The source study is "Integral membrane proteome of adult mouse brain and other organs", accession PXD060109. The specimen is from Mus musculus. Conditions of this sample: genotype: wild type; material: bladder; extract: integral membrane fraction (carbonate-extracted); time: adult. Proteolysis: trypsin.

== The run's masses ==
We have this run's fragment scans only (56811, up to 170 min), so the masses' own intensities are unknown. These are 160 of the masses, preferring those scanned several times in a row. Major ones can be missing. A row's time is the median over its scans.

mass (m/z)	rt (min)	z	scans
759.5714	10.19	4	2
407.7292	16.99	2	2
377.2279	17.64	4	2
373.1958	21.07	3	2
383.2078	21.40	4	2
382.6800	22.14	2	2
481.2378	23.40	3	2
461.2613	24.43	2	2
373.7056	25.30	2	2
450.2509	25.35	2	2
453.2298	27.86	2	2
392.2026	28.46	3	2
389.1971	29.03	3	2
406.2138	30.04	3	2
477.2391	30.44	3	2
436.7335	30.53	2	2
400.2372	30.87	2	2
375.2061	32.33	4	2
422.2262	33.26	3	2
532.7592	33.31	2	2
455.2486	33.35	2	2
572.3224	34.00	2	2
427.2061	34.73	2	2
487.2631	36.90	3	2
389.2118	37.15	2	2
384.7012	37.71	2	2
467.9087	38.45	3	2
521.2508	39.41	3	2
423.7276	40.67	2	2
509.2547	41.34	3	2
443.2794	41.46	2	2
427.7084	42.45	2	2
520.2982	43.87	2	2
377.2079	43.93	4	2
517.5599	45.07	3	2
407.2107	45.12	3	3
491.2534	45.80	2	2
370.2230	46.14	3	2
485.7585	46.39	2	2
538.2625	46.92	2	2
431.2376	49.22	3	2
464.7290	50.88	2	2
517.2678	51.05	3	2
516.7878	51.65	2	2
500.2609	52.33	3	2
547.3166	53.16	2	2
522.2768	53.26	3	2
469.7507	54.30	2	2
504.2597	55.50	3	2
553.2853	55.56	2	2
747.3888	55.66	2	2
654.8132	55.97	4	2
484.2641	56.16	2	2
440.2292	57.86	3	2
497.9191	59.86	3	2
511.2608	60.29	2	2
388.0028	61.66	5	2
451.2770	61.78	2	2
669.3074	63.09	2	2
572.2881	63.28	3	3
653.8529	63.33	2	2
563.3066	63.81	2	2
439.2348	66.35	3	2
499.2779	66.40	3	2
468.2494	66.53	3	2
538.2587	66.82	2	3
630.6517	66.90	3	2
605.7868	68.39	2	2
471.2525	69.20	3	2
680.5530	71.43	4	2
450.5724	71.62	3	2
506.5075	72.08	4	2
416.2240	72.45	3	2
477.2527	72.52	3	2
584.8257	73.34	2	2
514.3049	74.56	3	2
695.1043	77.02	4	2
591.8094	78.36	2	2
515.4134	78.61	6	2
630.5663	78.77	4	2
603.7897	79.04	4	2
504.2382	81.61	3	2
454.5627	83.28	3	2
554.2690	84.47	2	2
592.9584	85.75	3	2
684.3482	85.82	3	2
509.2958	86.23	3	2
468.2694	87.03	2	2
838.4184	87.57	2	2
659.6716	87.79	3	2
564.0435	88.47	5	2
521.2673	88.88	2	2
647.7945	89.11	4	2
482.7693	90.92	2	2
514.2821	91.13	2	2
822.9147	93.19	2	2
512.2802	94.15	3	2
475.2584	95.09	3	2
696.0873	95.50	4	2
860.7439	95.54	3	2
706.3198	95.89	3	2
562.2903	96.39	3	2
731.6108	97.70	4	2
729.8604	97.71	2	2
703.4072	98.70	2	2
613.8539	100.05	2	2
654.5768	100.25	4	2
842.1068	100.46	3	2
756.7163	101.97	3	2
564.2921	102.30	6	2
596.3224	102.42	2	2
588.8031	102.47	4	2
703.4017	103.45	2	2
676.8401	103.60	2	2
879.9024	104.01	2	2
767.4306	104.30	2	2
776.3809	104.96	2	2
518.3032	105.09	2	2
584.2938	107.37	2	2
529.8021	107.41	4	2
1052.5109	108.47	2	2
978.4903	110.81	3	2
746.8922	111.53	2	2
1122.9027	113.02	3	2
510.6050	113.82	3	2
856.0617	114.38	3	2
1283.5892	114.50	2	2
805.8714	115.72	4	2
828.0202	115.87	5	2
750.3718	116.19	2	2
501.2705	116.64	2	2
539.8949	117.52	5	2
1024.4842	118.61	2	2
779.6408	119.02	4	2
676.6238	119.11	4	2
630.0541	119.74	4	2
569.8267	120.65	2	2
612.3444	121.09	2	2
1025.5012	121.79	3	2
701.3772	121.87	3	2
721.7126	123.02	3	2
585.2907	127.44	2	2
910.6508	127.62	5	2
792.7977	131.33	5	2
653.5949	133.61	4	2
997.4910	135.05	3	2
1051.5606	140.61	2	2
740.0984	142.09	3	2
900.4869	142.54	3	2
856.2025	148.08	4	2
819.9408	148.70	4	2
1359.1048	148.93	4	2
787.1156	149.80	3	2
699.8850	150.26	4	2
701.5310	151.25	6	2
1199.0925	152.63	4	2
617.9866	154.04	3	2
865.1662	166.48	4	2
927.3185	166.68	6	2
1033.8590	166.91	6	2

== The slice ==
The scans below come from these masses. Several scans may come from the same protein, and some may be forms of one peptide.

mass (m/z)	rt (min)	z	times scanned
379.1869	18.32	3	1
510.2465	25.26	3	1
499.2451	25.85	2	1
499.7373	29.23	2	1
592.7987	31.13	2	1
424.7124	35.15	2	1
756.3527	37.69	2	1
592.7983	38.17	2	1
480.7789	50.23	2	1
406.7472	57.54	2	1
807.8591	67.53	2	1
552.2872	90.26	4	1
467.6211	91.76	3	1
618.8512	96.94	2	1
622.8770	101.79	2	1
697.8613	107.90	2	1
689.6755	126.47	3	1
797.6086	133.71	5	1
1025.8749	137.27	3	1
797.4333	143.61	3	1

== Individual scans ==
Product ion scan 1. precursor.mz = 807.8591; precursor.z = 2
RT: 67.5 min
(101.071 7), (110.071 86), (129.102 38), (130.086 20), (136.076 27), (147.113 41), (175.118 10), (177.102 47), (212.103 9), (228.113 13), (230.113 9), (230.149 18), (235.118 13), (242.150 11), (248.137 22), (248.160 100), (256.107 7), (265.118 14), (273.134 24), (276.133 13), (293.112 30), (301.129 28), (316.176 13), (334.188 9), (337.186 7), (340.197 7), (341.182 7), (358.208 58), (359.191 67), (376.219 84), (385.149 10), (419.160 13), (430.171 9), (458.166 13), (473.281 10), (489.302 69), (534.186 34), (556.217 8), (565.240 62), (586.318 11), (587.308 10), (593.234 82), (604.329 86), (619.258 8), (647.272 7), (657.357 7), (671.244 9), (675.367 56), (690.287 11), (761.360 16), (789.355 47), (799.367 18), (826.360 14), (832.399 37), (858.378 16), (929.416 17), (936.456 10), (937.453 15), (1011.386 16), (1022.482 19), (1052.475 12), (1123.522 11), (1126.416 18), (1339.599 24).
Suggested sequence: YEYHPVC[Trioxidation]ADLQTK
Probability: 90%
Fragment ions: 101.071 = immonium Q; 110.071 = immonium H; 129.102 = y1-H2O; 130.086 = y1-NH3; 136.076 = immonium Y; 147.113 = y1; 212.103 = int. QT-H2O; 230.113 = int. QT; 230.149 = y2-H2O; 235.118 = int. HP; 242.150 = int. LQ; 248.160 = y2; 265.118 = a2; 273.134 = int. YH-CO; 293.112 = b2; 301.129 = int. YH; 334.188 = int. HPV; 358.208 = y3-H2O; 359.191 = y3-NH3; 376.219 = y3; 419.160 = int. PVC[Trioxidation]A; 430.171 = int. EYH; 489.302 = y4; 534.186 = int. PVC[Trioxidation]AD; 565.240 = a4; 586.318 = y5-H2O; 587.308 = y5-NH3; 593.234 = b4; 604.329 = y5; 647.272 = int. PVC[Trioxidation]ADL; 657.357 = y6-H2O; 675.367 = y6; 690.287 = b5; 761.360 = a6; 789.355 = b6; 826.360 = y7; 1011.386 = b8; 1022.482 = y9; 1126.416 = b9

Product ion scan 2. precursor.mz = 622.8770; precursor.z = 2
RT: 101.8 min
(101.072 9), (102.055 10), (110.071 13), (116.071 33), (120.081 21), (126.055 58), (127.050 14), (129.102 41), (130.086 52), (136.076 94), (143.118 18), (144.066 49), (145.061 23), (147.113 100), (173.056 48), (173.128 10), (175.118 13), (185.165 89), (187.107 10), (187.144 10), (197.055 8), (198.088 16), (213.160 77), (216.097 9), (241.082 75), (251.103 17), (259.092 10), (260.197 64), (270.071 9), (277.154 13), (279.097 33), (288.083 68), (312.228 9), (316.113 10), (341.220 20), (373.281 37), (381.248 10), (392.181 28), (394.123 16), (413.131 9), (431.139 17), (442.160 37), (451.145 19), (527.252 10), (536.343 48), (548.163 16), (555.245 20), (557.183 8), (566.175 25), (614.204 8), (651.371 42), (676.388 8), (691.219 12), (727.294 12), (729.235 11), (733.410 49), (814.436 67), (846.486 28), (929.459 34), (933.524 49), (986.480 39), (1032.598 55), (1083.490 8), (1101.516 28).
Suggested sequence: LVVSLGTTDVLK
Probability: 99%
Fragment ions: 129.102 = y1-H2O; 130.086 = y1-NH3; 147.113 = y1; 185.165 = a2; 213.160 = b2; 260.197 = y2; 312.228 = b3; 381.248 = b4-H2O; 676.388 = y6; 733.410 = y7; 846.486 = y8; 933.524 = y9; 1032.598 = y10

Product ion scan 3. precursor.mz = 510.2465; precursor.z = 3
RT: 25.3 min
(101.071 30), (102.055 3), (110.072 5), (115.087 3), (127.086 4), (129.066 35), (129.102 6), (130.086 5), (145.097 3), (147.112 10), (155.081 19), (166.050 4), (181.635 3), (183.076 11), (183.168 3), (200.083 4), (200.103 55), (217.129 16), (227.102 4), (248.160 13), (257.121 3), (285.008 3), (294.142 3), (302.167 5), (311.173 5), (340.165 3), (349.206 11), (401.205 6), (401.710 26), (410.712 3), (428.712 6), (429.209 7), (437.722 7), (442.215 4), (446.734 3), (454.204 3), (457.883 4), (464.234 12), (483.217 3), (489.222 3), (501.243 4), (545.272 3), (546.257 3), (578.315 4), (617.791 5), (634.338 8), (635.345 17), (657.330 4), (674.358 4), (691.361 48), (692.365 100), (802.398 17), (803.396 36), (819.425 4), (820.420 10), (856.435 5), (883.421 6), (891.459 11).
Suggested sequence: QTVSTEPENASHTK
Probability: 90%
Fragment ions: 101.071 = a1; 102.055 = immonium E; 110.072 = immonium H; 129.102 = y1-H2O; 130.086 = y1-NH3; 147.112 = y1; 248.160 = y2; 311.173 = b3-H2O; 442.215 = y8++; 657.330 = y6; 883.421 = y8
Further peaks fit a co-eluting peptide: GAAQGGLDTTK (2+, m/z 509.76): 129.066 = b2; 200.103 = b3; 349.206 = y3; 464.234 = y4; 634.338 = y6; 691.361 = y7

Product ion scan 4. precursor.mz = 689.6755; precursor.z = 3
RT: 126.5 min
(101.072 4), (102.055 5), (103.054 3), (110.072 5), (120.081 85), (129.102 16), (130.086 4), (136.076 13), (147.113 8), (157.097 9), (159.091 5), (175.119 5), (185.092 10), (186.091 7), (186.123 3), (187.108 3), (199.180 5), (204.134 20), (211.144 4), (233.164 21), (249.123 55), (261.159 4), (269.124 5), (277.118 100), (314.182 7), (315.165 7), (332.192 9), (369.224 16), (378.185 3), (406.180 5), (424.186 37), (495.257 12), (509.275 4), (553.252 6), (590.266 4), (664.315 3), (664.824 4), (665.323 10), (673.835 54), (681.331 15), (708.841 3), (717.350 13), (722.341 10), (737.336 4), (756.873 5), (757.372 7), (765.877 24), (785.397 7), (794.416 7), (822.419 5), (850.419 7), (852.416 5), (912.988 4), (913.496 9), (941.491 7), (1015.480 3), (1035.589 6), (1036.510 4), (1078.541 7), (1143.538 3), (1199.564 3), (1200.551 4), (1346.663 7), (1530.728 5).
Suggested sequence: FEFIPSPGNHFIWYQGK
Probability: 99%
Fragment ions: 101.072 = immonium Q; 102.055 = immonium E; 110.072 = immonium H; 120.081 = immonium F; 129.102 = y1-H2O; 130.086 = y1-NH3; 136.076 = immonium Y; 147.113 = y1; 157.097 = int. PS-CO; 159.091 = immonium W; 185.092 = int. PS; 186.123 = y2-H2O; 187.108 = y2-NH3; 204.134 = y2; 211.144 = int. IP; 233.164 = int. FI-CO; 249.123 = a2; 261.159 = int. FI; 269.124 = int. PGN; 277.118 = b2; 314.182 = y3-H2O; 315.165 = y3-NH3; 332.192 = y3; 406.180 = b3-H2O; 424.186 = b3; 495.257 = y4; 553.252 = int. PGNHF; 590.266 = int. PSPGNH; 665.323 = y11-NH3++; 673.835 = y11++; 681.331 = y5; 708.841 = y12-NH3++; 717.350 = y12++; 756.873 = y13-H2O++; 757.372 = y13-H2O++ isotope; 765.877 = y13++; 794.416 = y6; 822.419 = y14++; 941.491 = y7; 1078.541 = y8; 1346.663 = y11

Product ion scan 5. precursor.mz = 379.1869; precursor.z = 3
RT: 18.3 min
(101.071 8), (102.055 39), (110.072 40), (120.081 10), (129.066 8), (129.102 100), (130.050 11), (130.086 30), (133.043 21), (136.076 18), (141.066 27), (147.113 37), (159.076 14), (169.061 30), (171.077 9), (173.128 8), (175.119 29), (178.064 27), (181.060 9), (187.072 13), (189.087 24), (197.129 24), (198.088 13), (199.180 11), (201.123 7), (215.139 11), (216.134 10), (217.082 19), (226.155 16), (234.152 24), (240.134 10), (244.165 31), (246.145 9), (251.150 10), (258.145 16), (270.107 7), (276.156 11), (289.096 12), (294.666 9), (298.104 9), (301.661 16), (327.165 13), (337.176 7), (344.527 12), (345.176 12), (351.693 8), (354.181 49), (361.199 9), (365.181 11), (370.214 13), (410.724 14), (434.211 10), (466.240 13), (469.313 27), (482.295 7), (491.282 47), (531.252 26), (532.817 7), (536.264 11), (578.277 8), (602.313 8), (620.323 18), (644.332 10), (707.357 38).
Suggested sequence: EGELSESKEK
Probability: 99%
Fragment ions: 102.055 = a1; 129.102 = y1-H2O; 130.086 = y1-NH3; 147.113 = y1; 159.076 = a2; 169.061 = b2-H2O; 187.072 = b2; 246.145 = y4++; 258.145 = y2-H2O; 276.156 = y2; 298.104 = b3-H2O; 301.661 = y5-H2O++; 345.176 = y6-H2O++; 354.181 = y6++; 410.724 = y7++; 466.240 = y8-H2O++; 491.282 = y4; 602.313 = y5-H2O; 620.323 = y5; 707.357 = y6

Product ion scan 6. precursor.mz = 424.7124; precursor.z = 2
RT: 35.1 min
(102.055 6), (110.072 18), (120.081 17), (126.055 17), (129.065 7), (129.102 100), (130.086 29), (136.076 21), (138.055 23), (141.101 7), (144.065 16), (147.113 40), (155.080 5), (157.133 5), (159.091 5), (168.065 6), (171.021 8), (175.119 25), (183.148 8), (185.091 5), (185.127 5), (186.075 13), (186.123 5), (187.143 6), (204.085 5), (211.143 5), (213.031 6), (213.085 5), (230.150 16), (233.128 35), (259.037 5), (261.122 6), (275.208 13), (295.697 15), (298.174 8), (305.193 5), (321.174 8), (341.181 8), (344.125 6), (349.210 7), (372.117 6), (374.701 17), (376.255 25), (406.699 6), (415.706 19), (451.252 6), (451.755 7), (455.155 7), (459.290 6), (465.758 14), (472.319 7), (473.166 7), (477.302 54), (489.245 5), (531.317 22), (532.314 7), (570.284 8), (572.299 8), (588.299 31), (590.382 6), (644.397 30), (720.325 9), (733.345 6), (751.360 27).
Suggested sequence: C[Pyro-carbamidomethyl]DLTTKK
Probability: 75%
Other candidates: anything else (confidence 25%)
Fragment ions: 129.102 = y1-H2O; 130.086 = y1-NH3; 147.113 = y1; 230.150 = y4-H2O++; 259.037 = b2; 275.208 = y2; 295.697 = y5++; 344.125 = a3; 372.117 = b3; 376.255 = y3; 415.706 = prec-H2O++; 455.155 = b4-H2O; 459.290 = y4-H2O; 473.166 = b4; 477.302 = y4; 590.382 = y5

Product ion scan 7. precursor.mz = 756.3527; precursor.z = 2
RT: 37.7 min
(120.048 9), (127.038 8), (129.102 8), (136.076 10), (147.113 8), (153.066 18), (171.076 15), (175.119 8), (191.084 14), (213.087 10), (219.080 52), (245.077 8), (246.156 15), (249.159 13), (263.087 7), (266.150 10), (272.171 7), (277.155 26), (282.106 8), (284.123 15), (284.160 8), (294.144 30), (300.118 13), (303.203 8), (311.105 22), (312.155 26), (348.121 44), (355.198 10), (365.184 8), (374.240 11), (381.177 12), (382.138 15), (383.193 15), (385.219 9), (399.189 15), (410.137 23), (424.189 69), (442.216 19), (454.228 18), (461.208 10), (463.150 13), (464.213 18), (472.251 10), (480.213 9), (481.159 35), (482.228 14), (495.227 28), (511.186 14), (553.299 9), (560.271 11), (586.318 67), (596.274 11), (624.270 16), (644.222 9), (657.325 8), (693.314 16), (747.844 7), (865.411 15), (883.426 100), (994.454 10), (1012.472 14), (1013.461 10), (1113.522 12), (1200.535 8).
Relative to scan 3, this peptide measures about 17.03 Da lighter. Recurring here: that scan's y1, y6, y8 and y8++.
Suggested sequence: [Gln->pyro-Glu]-QTVSTEPENASHTK
Probability: 99%
Fragment ions: 129.102 = y1-H2O; 147.113 = y1; 213.087 = b2; 284.160 = a3; 294.144 = b3-H2O; 312.155 = b3; 381.177 = b4-H2O; 385.219 = y3; 399.189 = b4; 442.216 = y8++; 472.251 = y4; 482.228 = b5-H2O; 657.325 = y6; 747.844 = prec-NH3++; 865.411 = y8-H2O; 883.426 = y8; 994.454 = y9-H2O; 1012.472 = y9; 1113.522 = y10

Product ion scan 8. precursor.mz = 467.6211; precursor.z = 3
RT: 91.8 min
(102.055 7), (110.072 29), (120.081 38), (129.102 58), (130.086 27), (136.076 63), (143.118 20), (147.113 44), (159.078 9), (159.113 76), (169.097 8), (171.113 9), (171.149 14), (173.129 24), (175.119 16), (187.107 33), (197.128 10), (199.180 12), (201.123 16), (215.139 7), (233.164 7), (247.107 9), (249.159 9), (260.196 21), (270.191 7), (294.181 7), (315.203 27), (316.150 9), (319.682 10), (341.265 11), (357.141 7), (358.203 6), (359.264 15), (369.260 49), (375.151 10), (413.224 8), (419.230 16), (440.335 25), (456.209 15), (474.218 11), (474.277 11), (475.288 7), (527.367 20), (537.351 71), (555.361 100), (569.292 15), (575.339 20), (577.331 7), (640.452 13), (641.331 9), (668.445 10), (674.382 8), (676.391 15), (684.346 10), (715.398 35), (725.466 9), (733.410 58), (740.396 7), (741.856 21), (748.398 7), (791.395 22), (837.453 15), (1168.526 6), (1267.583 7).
Against scan 2, the neutral mass is about 156.10 Da heavier. Recurring here: that scan's y1, y2, y6 and y7. Shifted by that mass: scan 2's b2 to 369.260 (b3 here).
Suggested sequence: RLVVSLGTTDVLK
Probability: 99%
Fragment ions: 129.102 = y1-H2O; 130.086 = y1-NH3; 147.113 = y1; 260.196 = y2; 270.191 = b2; 316.150 = int. TDV; 341.265 = a3; 358.203 = y7-H2O++; 359.264 = y3; 369.260 = b3; 375.151 = int. GTTD; 527.367 = a5; 537.351 = b5-H2O; 555.361 = b5; 575.339 = y5; 640.452 = a6; 668.445 = b6; 676.391 = y6; 715.398 = y7-H2O; 725.466 = b7; 733.410 = y7

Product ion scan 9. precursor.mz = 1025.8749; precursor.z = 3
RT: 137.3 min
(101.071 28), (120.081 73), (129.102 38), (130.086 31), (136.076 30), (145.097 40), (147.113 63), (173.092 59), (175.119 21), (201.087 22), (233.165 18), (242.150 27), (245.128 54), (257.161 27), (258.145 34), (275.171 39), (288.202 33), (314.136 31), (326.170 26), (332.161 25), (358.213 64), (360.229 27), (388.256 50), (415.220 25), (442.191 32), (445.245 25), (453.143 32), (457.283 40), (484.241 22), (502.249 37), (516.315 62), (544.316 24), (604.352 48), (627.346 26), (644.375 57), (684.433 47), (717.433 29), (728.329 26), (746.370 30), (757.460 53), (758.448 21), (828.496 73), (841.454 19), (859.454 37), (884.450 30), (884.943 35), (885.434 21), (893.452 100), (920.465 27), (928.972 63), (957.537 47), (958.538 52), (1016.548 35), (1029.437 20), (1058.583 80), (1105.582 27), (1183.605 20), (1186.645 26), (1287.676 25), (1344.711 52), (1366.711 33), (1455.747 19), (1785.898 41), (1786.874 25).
Suggested sequence: none found

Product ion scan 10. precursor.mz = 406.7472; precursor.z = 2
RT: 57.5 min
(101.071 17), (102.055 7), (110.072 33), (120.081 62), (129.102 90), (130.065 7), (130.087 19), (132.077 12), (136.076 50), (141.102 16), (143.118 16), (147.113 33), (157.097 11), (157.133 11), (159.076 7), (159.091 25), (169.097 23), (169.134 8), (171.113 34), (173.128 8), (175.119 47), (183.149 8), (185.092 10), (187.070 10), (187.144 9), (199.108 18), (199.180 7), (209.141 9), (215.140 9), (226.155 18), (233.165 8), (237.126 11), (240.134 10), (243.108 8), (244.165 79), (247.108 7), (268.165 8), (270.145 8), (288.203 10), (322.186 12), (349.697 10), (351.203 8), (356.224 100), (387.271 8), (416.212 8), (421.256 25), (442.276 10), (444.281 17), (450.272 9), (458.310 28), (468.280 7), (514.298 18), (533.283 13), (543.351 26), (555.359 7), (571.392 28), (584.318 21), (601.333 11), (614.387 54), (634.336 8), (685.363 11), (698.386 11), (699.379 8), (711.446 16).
Suggested sequence: TPAVSLPK
Probability: 99%
Fragment ions: 129.102 = y1-H2O; 130.087 = y1-NH3; 147.113 = y1; 171.113 = a2; 199.108 = b2; 226.155 = y2-H2O; 244.165 = y2; 268.165 = int. PAV; 270.145 = b3; 351.203 = b4-H2O; 356.224 = y7++; 444.281 = y4; 468.280 = int. PAVSL; 543.351 = y5; 614.387 = y6; 711.446 = y7

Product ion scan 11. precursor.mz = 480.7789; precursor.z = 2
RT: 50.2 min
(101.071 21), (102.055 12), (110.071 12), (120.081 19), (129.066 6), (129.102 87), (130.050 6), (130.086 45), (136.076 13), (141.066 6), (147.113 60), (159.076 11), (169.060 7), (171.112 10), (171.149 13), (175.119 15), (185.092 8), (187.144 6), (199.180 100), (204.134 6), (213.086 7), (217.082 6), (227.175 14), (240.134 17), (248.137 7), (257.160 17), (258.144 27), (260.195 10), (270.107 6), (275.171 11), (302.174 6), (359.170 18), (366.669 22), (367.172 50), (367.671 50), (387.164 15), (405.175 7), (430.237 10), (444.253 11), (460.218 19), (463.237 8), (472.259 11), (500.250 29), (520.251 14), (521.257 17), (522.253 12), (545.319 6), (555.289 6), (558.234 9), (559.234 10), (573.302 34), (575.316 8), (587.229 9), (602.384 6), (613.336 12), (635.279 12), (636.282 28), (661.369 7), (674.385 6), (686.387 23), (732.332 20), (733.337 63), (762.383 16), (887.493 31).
Suggested sequence: unassigned

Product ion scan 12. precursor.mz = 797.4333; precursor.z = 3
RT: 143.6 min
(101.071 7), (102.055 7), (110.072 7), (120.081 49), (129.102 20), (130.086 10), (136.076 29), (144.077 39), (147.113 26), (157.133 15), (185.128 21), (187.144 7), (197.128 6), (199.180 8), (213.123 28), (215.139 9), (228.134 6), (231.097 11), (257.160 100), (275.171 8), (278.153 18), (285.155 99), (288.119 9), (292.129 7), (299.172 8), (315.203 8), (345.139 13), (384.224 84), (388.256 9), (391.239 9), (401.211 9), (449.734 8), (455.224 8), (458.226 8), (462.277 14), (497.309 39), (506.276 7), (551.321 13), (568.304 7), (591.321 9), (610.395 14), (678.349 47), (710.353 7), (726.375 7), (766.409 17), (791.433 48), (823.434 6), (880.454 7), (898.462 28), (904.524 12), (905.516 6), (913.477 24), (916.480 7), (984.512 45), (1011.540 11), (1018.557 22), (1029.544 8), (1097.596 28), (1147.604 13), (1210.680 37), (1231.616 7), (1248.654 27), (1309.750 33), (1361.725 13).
Suggested sequence: IANSSLGTATIITENLISEALMK
Probability: 99%
Fragment ions: 102.055 = immonium E; 129.102 = y1-H2O; 130.086 = y1-NH3; 147.113 = y1; 157.133 = a2; 185.128 = b2; 278.153 = y2; 288.119 = int. SEA; 299.172 = b3; 345.139 = int. TEN; 391.239 = y3; 455.224 = b5-H2O; 458.226 = int. ITEN; 462.277 = y4; 568.304 = b6-H2O; 591.321 = y5; 678.349 = y6; 726.375 = b8-H2O; 791.433 = y7; 898.462 = b10-H2O; 904.524 = y8; 916.480 = b10; 1011.540 = b11-H2O; 1018.557 = y9; 1029.544 = b11; 1147.604 = y10; 1231.616 = y11-NH3; 1248.654 = y11; 1361.725 = y12

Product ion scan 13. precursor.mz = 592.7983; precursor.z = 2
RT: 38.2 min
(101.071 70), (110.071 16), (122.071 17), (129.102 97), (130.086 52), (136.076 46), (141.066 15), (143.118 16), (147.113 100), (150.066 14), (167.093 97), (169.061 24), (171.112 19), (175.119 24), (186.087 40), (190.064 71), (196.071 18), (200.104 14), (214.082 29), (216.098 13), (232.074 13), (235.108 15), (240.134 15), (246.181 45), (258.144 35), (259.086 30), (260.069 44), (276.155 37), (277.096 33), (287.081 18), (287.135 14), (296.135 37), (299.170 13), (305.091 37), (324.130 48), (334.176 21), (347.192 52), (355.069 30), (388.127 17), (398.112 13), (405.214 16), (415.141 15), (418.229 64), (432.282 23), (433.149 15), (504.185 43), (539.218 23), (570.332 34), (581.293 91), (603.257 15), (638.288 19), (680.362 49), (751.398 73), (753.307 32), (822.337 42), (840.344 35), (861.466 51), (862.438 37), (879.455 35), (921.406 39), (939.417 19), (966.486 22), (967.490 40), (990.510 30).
Suggested sequence: H[Carbamidomethyl]ESQVDSVVK
Probability: 85%
Other candidates: anything else (confidence 15%)
Fragment ions: 101.071 = immonium Q; 110.071 = immonium H; 129.102 = y1-H2O; 130.086 = y1-NH3; 147.113 = y1; 167.093 = a1; 246.181 = y2; 296.135 = a2; 324.130 = b2; 432.282 = y4; 539.218 = b4; 638.288 = b5; 753.307 = b6; 822.337 = b7-H2O; 840.344 = b7; 861.466 = y8; 921.406 = b8-H2O; 939.417 = b8; 990.510 = y9

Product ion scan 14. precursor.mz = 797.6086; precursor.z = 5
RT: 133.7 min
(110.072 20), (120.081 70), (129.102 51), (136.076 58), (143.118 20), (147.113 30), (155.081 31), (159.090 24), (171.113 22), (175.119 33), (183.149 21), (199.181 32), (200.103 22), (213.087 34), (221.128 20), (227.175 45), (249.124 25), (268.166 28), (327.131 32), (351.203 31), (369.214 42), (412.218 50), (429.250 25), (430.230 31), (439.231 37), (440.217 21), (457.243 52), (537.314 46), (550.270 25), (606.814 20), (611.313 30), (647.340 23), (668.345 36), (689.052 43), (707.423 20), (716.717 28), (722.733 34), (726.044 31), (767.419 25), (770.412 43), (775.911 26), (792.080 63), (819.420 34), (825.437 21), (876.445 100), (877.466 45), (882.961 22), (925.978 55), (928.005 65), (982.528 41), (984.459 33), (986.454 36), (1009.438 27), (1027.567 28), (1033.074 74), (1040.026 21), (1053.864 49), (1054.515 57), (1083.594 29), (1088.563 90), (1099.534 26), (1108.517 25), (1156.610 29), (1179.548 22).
Suggested sequence: QASGIPGLTPTEEKDGNLPDIVNSGSLHEFLVNLHER
Probability: 90%
Fragment ions: 110.072 = immonium H; 120.081 = immonium F; 175.119 = y1; 200.103 = b2; 268.166 = int. GIP; 327.131 = b4-NH3; 369.214 = int. PGLT; 439.231 = b5-H2O; 440.217 = b5-NH3; 457.243 = b5; 611.313 = b7; 647.340 = y10++; 668.345 = y5; 726.044 = y19+++; 767.419 = y6; 775.911 = y13++; 819.420 = y14++; 825.437 = b9; 876.445 = y15++; 925.978 = y16++; 982.528 = y17++; 1027.567 = y8; 1040.026 = y18++; 1053.864 = y28+++; 1088.563 = y19++; 1156.610 = y9

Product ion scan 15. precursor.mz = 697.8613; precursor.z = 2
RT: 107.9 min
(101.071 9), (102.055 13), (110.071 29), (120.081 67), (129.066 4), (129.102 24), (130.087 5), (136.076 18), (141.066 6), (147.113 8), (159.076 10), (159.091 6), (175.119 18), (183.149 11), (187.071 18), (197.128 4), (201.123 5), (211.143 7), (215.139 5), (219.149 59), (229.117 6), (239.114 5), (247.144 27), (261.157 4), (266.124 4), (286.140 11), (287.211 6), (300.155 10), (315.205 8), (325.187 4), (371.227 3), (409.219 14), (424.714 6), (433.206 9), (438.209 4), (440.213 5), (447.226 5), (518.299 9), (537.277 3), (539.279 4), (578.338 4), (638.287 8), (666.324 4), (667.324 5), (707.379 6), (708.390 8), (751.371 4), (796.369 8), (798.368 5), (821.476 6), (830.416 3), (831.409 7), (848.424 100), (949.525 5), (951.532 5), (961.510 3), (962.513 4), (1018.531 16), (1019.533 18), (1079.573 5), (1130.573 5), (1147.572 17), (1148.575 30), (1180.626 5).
Suggested sequence: no peptide assigned

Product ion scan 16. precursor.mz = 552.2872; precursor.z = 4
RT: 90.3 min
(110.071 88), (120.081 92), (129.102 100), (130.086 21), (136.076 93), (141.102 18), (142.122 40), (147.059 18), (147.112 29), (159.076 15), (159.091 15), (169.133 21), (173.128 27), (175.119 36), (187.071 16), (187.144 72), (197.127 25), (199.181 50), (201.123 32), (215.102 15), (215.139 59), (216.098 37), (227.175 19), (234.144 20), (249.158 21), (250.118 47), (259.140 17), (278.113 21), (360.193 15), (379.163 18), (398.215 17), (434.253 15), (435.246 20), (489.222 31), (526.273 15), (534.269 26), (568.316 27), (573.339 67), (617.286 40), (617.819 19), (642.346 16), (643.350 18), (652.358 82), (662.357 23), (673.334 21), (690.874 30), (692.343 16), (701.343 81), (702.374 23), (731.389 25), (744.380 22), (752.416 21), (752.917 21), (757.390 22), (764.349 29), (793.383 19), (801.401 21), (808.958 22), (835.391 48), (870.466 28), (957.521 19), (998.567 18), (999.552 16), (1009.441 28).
Suggested sequence: ITNYLTVPAHKLDS[Phospho]PTLSR
Probability: 98%
Fragment ions: 110.071 = immonium H; 136.076 = immonium Y; 175.119 = y1; 187.144 = a2; 197.127 = b2-H2O; 215.139 = b2; 379.163 = int. TNY; 434.253 = int. PAHK; 568.316 = y10-H3PO4++; 573.339 = y5; 642.346 = y6-H3PO4; 652.358 = y12-H3PO4++; 692.343 = y12-H2O++; 701.343 = y12++; 752.416 = y14-H3PO4++; 752.917 = y14-H3PO4++ isotope; 757.390 = y7-H3PO4; 801.401 = y14++; 808.958 = y15-H3PO4++; 870.466 = y8-H3PO4; 998.567 = y9-H3PO4

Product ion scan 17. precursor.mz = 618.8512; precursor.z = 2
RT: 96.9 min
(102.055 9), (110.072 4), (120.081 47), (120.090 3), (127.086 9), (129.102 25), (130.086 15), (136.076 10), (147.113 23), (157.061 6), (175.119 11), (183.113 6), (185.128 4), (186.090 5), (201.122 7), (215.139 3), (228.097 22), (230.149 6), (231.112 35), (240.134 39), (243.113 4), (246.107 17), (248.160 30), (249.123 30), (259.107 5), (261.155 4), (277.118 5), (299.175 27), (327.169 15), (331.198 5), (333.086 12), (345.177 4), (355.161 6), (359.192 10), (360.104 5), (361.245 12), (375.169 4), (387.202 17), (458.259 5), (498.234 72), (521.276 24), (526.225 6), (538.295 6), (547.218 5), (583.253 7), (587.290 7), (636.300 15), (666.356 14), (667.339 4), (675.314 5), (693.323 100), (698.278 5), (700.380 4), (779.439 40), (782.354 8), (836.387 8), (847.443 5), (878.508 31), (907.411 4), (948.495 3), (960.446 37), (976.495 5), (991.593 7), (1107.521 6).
Suggested sequence: SSALVIQSYIR
Probability: 99%
Fragment ions: 136.076 = immonium Y; 157.061 = b2-H2O; 175.119 = y1; 228.097 = b3-H2O; 246.107 = b3; 331.198 = a4; 359.192 = b4; 458.259 = b5; 521.276 = y4-NH3; 538.295 = y4; 666.356 = y5; 779.439 = y6; 878.508 = y7; 991.593 = y8

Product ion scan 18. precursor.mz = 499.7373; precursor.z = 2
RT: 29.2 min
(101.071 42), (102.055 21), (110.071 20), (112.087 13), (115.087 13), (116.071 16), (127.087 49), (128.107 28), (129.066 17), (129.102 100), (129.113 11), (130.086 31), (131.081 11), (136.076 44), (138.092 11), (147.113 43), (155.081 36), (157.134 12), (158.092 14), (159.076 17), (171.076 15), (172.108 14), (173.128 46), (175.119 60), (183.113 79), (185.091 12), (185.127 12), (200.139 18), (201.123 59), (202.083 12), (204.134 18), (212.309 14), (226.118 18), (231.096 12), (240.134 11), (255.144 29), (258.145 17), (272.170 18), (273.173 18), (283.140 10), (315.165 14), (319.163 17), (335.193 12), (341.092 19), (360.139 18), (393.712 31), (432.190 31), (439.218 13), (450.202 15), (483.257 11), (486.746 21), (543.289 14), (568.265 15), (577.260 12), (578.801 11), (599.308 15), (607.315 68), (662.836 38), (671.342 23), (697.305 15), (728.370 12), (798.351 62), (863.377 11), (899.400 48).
Suggested sequence: VTTEEYQ[Deamidated]K
Probability: 98%
Fragment ions: 102.055 = immonium E; 129.102 = y1-H2O; 130.086 = y1-NH3; 136.076 = immonium Y; 147.113 = y1; 173.128 = a2; 183.113 = b2-H2O; 201.123 = b2; 258.145 = y2-H2O; 360.139 = int. TEE; 439.218 = y3; 450.202 = y7++; 568.265 = y4; 697.305 = y5; 798.351 = y6; 899.400 = y7

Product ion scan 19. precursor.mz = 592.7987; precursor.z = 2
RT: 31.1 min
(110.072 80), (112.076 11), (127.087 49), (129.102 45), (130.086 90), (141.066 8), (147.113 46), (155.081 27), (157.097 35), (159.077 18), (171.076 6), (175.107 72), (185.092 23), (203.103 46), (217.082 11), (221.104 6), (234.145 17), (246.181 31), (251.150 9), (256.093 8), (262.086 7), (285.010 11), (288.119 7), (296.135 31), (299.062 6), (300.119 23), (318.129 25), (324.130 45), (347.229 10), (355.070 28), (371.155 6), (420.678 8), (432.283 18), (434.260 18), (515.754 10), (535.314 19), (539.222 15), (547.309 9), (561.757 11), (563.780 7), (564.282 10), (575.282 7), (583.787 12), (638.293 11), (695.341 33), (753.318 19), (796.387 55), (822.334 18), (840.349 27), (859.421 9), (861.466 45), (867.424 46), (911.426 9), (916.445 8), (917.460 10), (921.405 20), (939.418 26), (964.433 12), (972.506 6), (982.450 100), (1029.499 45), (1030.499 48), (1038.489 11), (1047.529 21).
The same precursor as scan 13, but 7 min earlier. A modification may sit on another residue here, which would move the fragments between the two sites. The peaks in common include scan 13's b5, b6, b7, b8, y1, y2, y4 and y8.
Suggested sequence: HE[Carbamidomethyl]SQVDSVVK
Probability: 70%
Other candidates: H[Carbamidomethyl]ESQVDSVVK (confidence 20%)
Positional isomers that this scan does not fully resolve.
Fragment ions under the best match: 110.072 = immonium H; 129.102 = y1-H2O; 130.086 = y1-NH3; 147.113 = y1; 246.181 = y2; 296.135 = a2; 324.130 = b2; 420.678 = b7++; 432.283 = y4; 515.754 = y9-NH3++; 539.222 = b4; 547.309 = y5; 638.293 = b5; 753.318 = b6; 822.334 = b7-H2O; 840.349 = b7; 861.466 = y8; 911.426 = a8; 921.405 = b8-H2O; 939.418 = b8; 1030.499 = y9-NH3; 1038.489 = b9; 1047.529 = y9

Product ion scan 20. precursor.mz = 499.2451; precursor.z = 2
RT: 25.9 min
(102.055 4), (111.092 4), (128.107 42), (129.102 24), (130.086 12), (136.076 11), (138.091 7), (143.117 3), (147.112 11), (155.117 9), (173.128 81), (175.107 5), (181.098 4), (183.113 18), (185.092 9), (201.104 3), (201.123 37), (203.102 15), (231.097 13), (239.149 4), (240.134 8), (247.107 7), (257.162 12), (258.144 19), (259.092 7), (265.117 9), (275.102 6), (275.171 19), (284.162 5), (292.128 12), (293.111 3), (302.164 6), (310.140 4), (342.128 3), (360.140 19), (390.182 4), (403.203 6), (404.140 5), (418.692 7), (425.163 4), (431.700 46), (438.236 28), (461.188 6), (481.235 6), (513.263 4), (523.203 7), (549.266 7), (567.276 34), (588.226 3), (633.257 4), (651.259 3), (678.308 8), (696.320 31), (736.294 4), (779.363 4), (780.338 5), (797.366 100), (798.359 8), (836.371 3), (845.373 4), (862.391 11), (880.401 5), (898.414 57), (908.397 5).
Compared with scan 18, this peptide measures about 0.98 Da lighter. Shared peaks include scan 18's b2 and y1. Shifted by that mass: scan 18's y3 to 438.236, y4 to 567.276, y5 to 696.320, y6 to 797.366, y7 to 898.414.
Suggested sequence: VTTEEYQK
Probability: 99%
Fragment ions: 102.055 = immonium E; 129.102 = y1-H2O; 130.086 = y1-NH3; 136.076 = immonium Y; 147.112 = y1; 173.128 = a2; 175.107 = int. TT-CO; 183.113 = b2-H2O; 185.092 = int. TT-H2O; 201.123 = b2; 203.102 = int. TT; 231.097 = int. TE; 257.162 = y2-H2O; 258.144 = y2-NH3; 259.092 = int. EE; 265.117 = int. EY-CO; 275.102 = int. EY-H2O; 275.171 = y2; 284.162 = b3-H2O; 292.128 = int. YQ; 293.111 = int. EY; 342.128 = int. TEE-H2O; 360.140 = int. TEE; 390.182 = y6-H2O++; 438.236 = y3; 461.188 = int. TTEE; 523.203 = int. TEEY; 549.266 = y4-H2O; 567.276 = y4; 678.308 = y5-H2O; 696.320 = y5; 779.363 = y6-H2O; 780.338 = y6-NH3; 797.366 = y6; 880.401 = y7-H2O; 898.414 = y7

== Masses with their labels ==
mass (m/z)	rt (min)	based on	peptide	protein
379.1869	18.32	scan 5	EGELSESKEK	Sytl2
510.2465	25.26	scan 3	QTVSTEPENASHTK	Sytl2
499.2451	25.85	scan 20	VTTEEYQK	Chchd3
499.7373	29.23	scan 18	VTTEEYQ[Deamidated]K	Chchd3
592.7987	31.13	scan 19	HE[Carbamidomethyl]SQVDSVVK (site uncertain)	Reep5
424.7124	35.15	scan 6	C[Pyro-carbamidomethyl]DLTTKK (uncertain)	Rab1a, if the peptide is right
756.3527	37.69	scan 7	[Gln->pyro-Glu]-QTVSTEPENASHTK	Sytl2
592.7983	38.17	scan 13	H[Carbamidomethyl]ESQVDSVVK	Reep5
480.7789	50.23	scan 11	not assigned	-
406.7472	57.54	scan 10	TPAVSLPK	Sytl2
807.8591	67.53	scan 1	YEYHPVC[Trioxidation]ADLQTK	Chchd3
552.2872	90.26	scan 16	ITNYLTVPAHKLDS[Phospho]PTLSR	Slc9a1
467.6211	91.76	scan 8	RLVVSLGTTDVLK	Cyp20a1
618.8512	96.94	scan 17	SSALVIQSYIR	Myo1b
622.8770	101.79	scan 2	LVVSLGTTDVLK	Cyp20a1
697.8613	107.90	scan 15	not assigned	-
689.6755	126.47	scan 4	FEFIPSPGNHFIWYQGK	Bcs1l
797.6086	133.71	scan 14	QASGIPGLTPTEEKDGNLPDIVNSGSLHEFLVNLHER	Cyp20a1
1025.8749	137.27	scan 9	not assigned	-
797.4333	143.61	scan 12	IANSSLGTATIITENLISEALMK	Rab11fip1

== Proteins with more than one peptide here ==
- Scans 1, 18 and 20: 2 peptides of MICOS complex subunit Mic19 (Chchd3, Q9CRB9). These scans cover residues 158-165 and 177-189 of its 227 residues.
- Scans 2, 8 and 14: 3 peptides of Cytochrome P450 20A1 (Cyp20a1, Q8BKE6). These scans cover residues 28-64 and 76-88 of its 462 residues.
- Scans 3, 5, 7 and 10: 3 peptides of Synaptotagmin-like protein 2 (Sytl2, Q99N50). These scans cover residues 149-156, 194-203 and 219-232 of its 950 residues.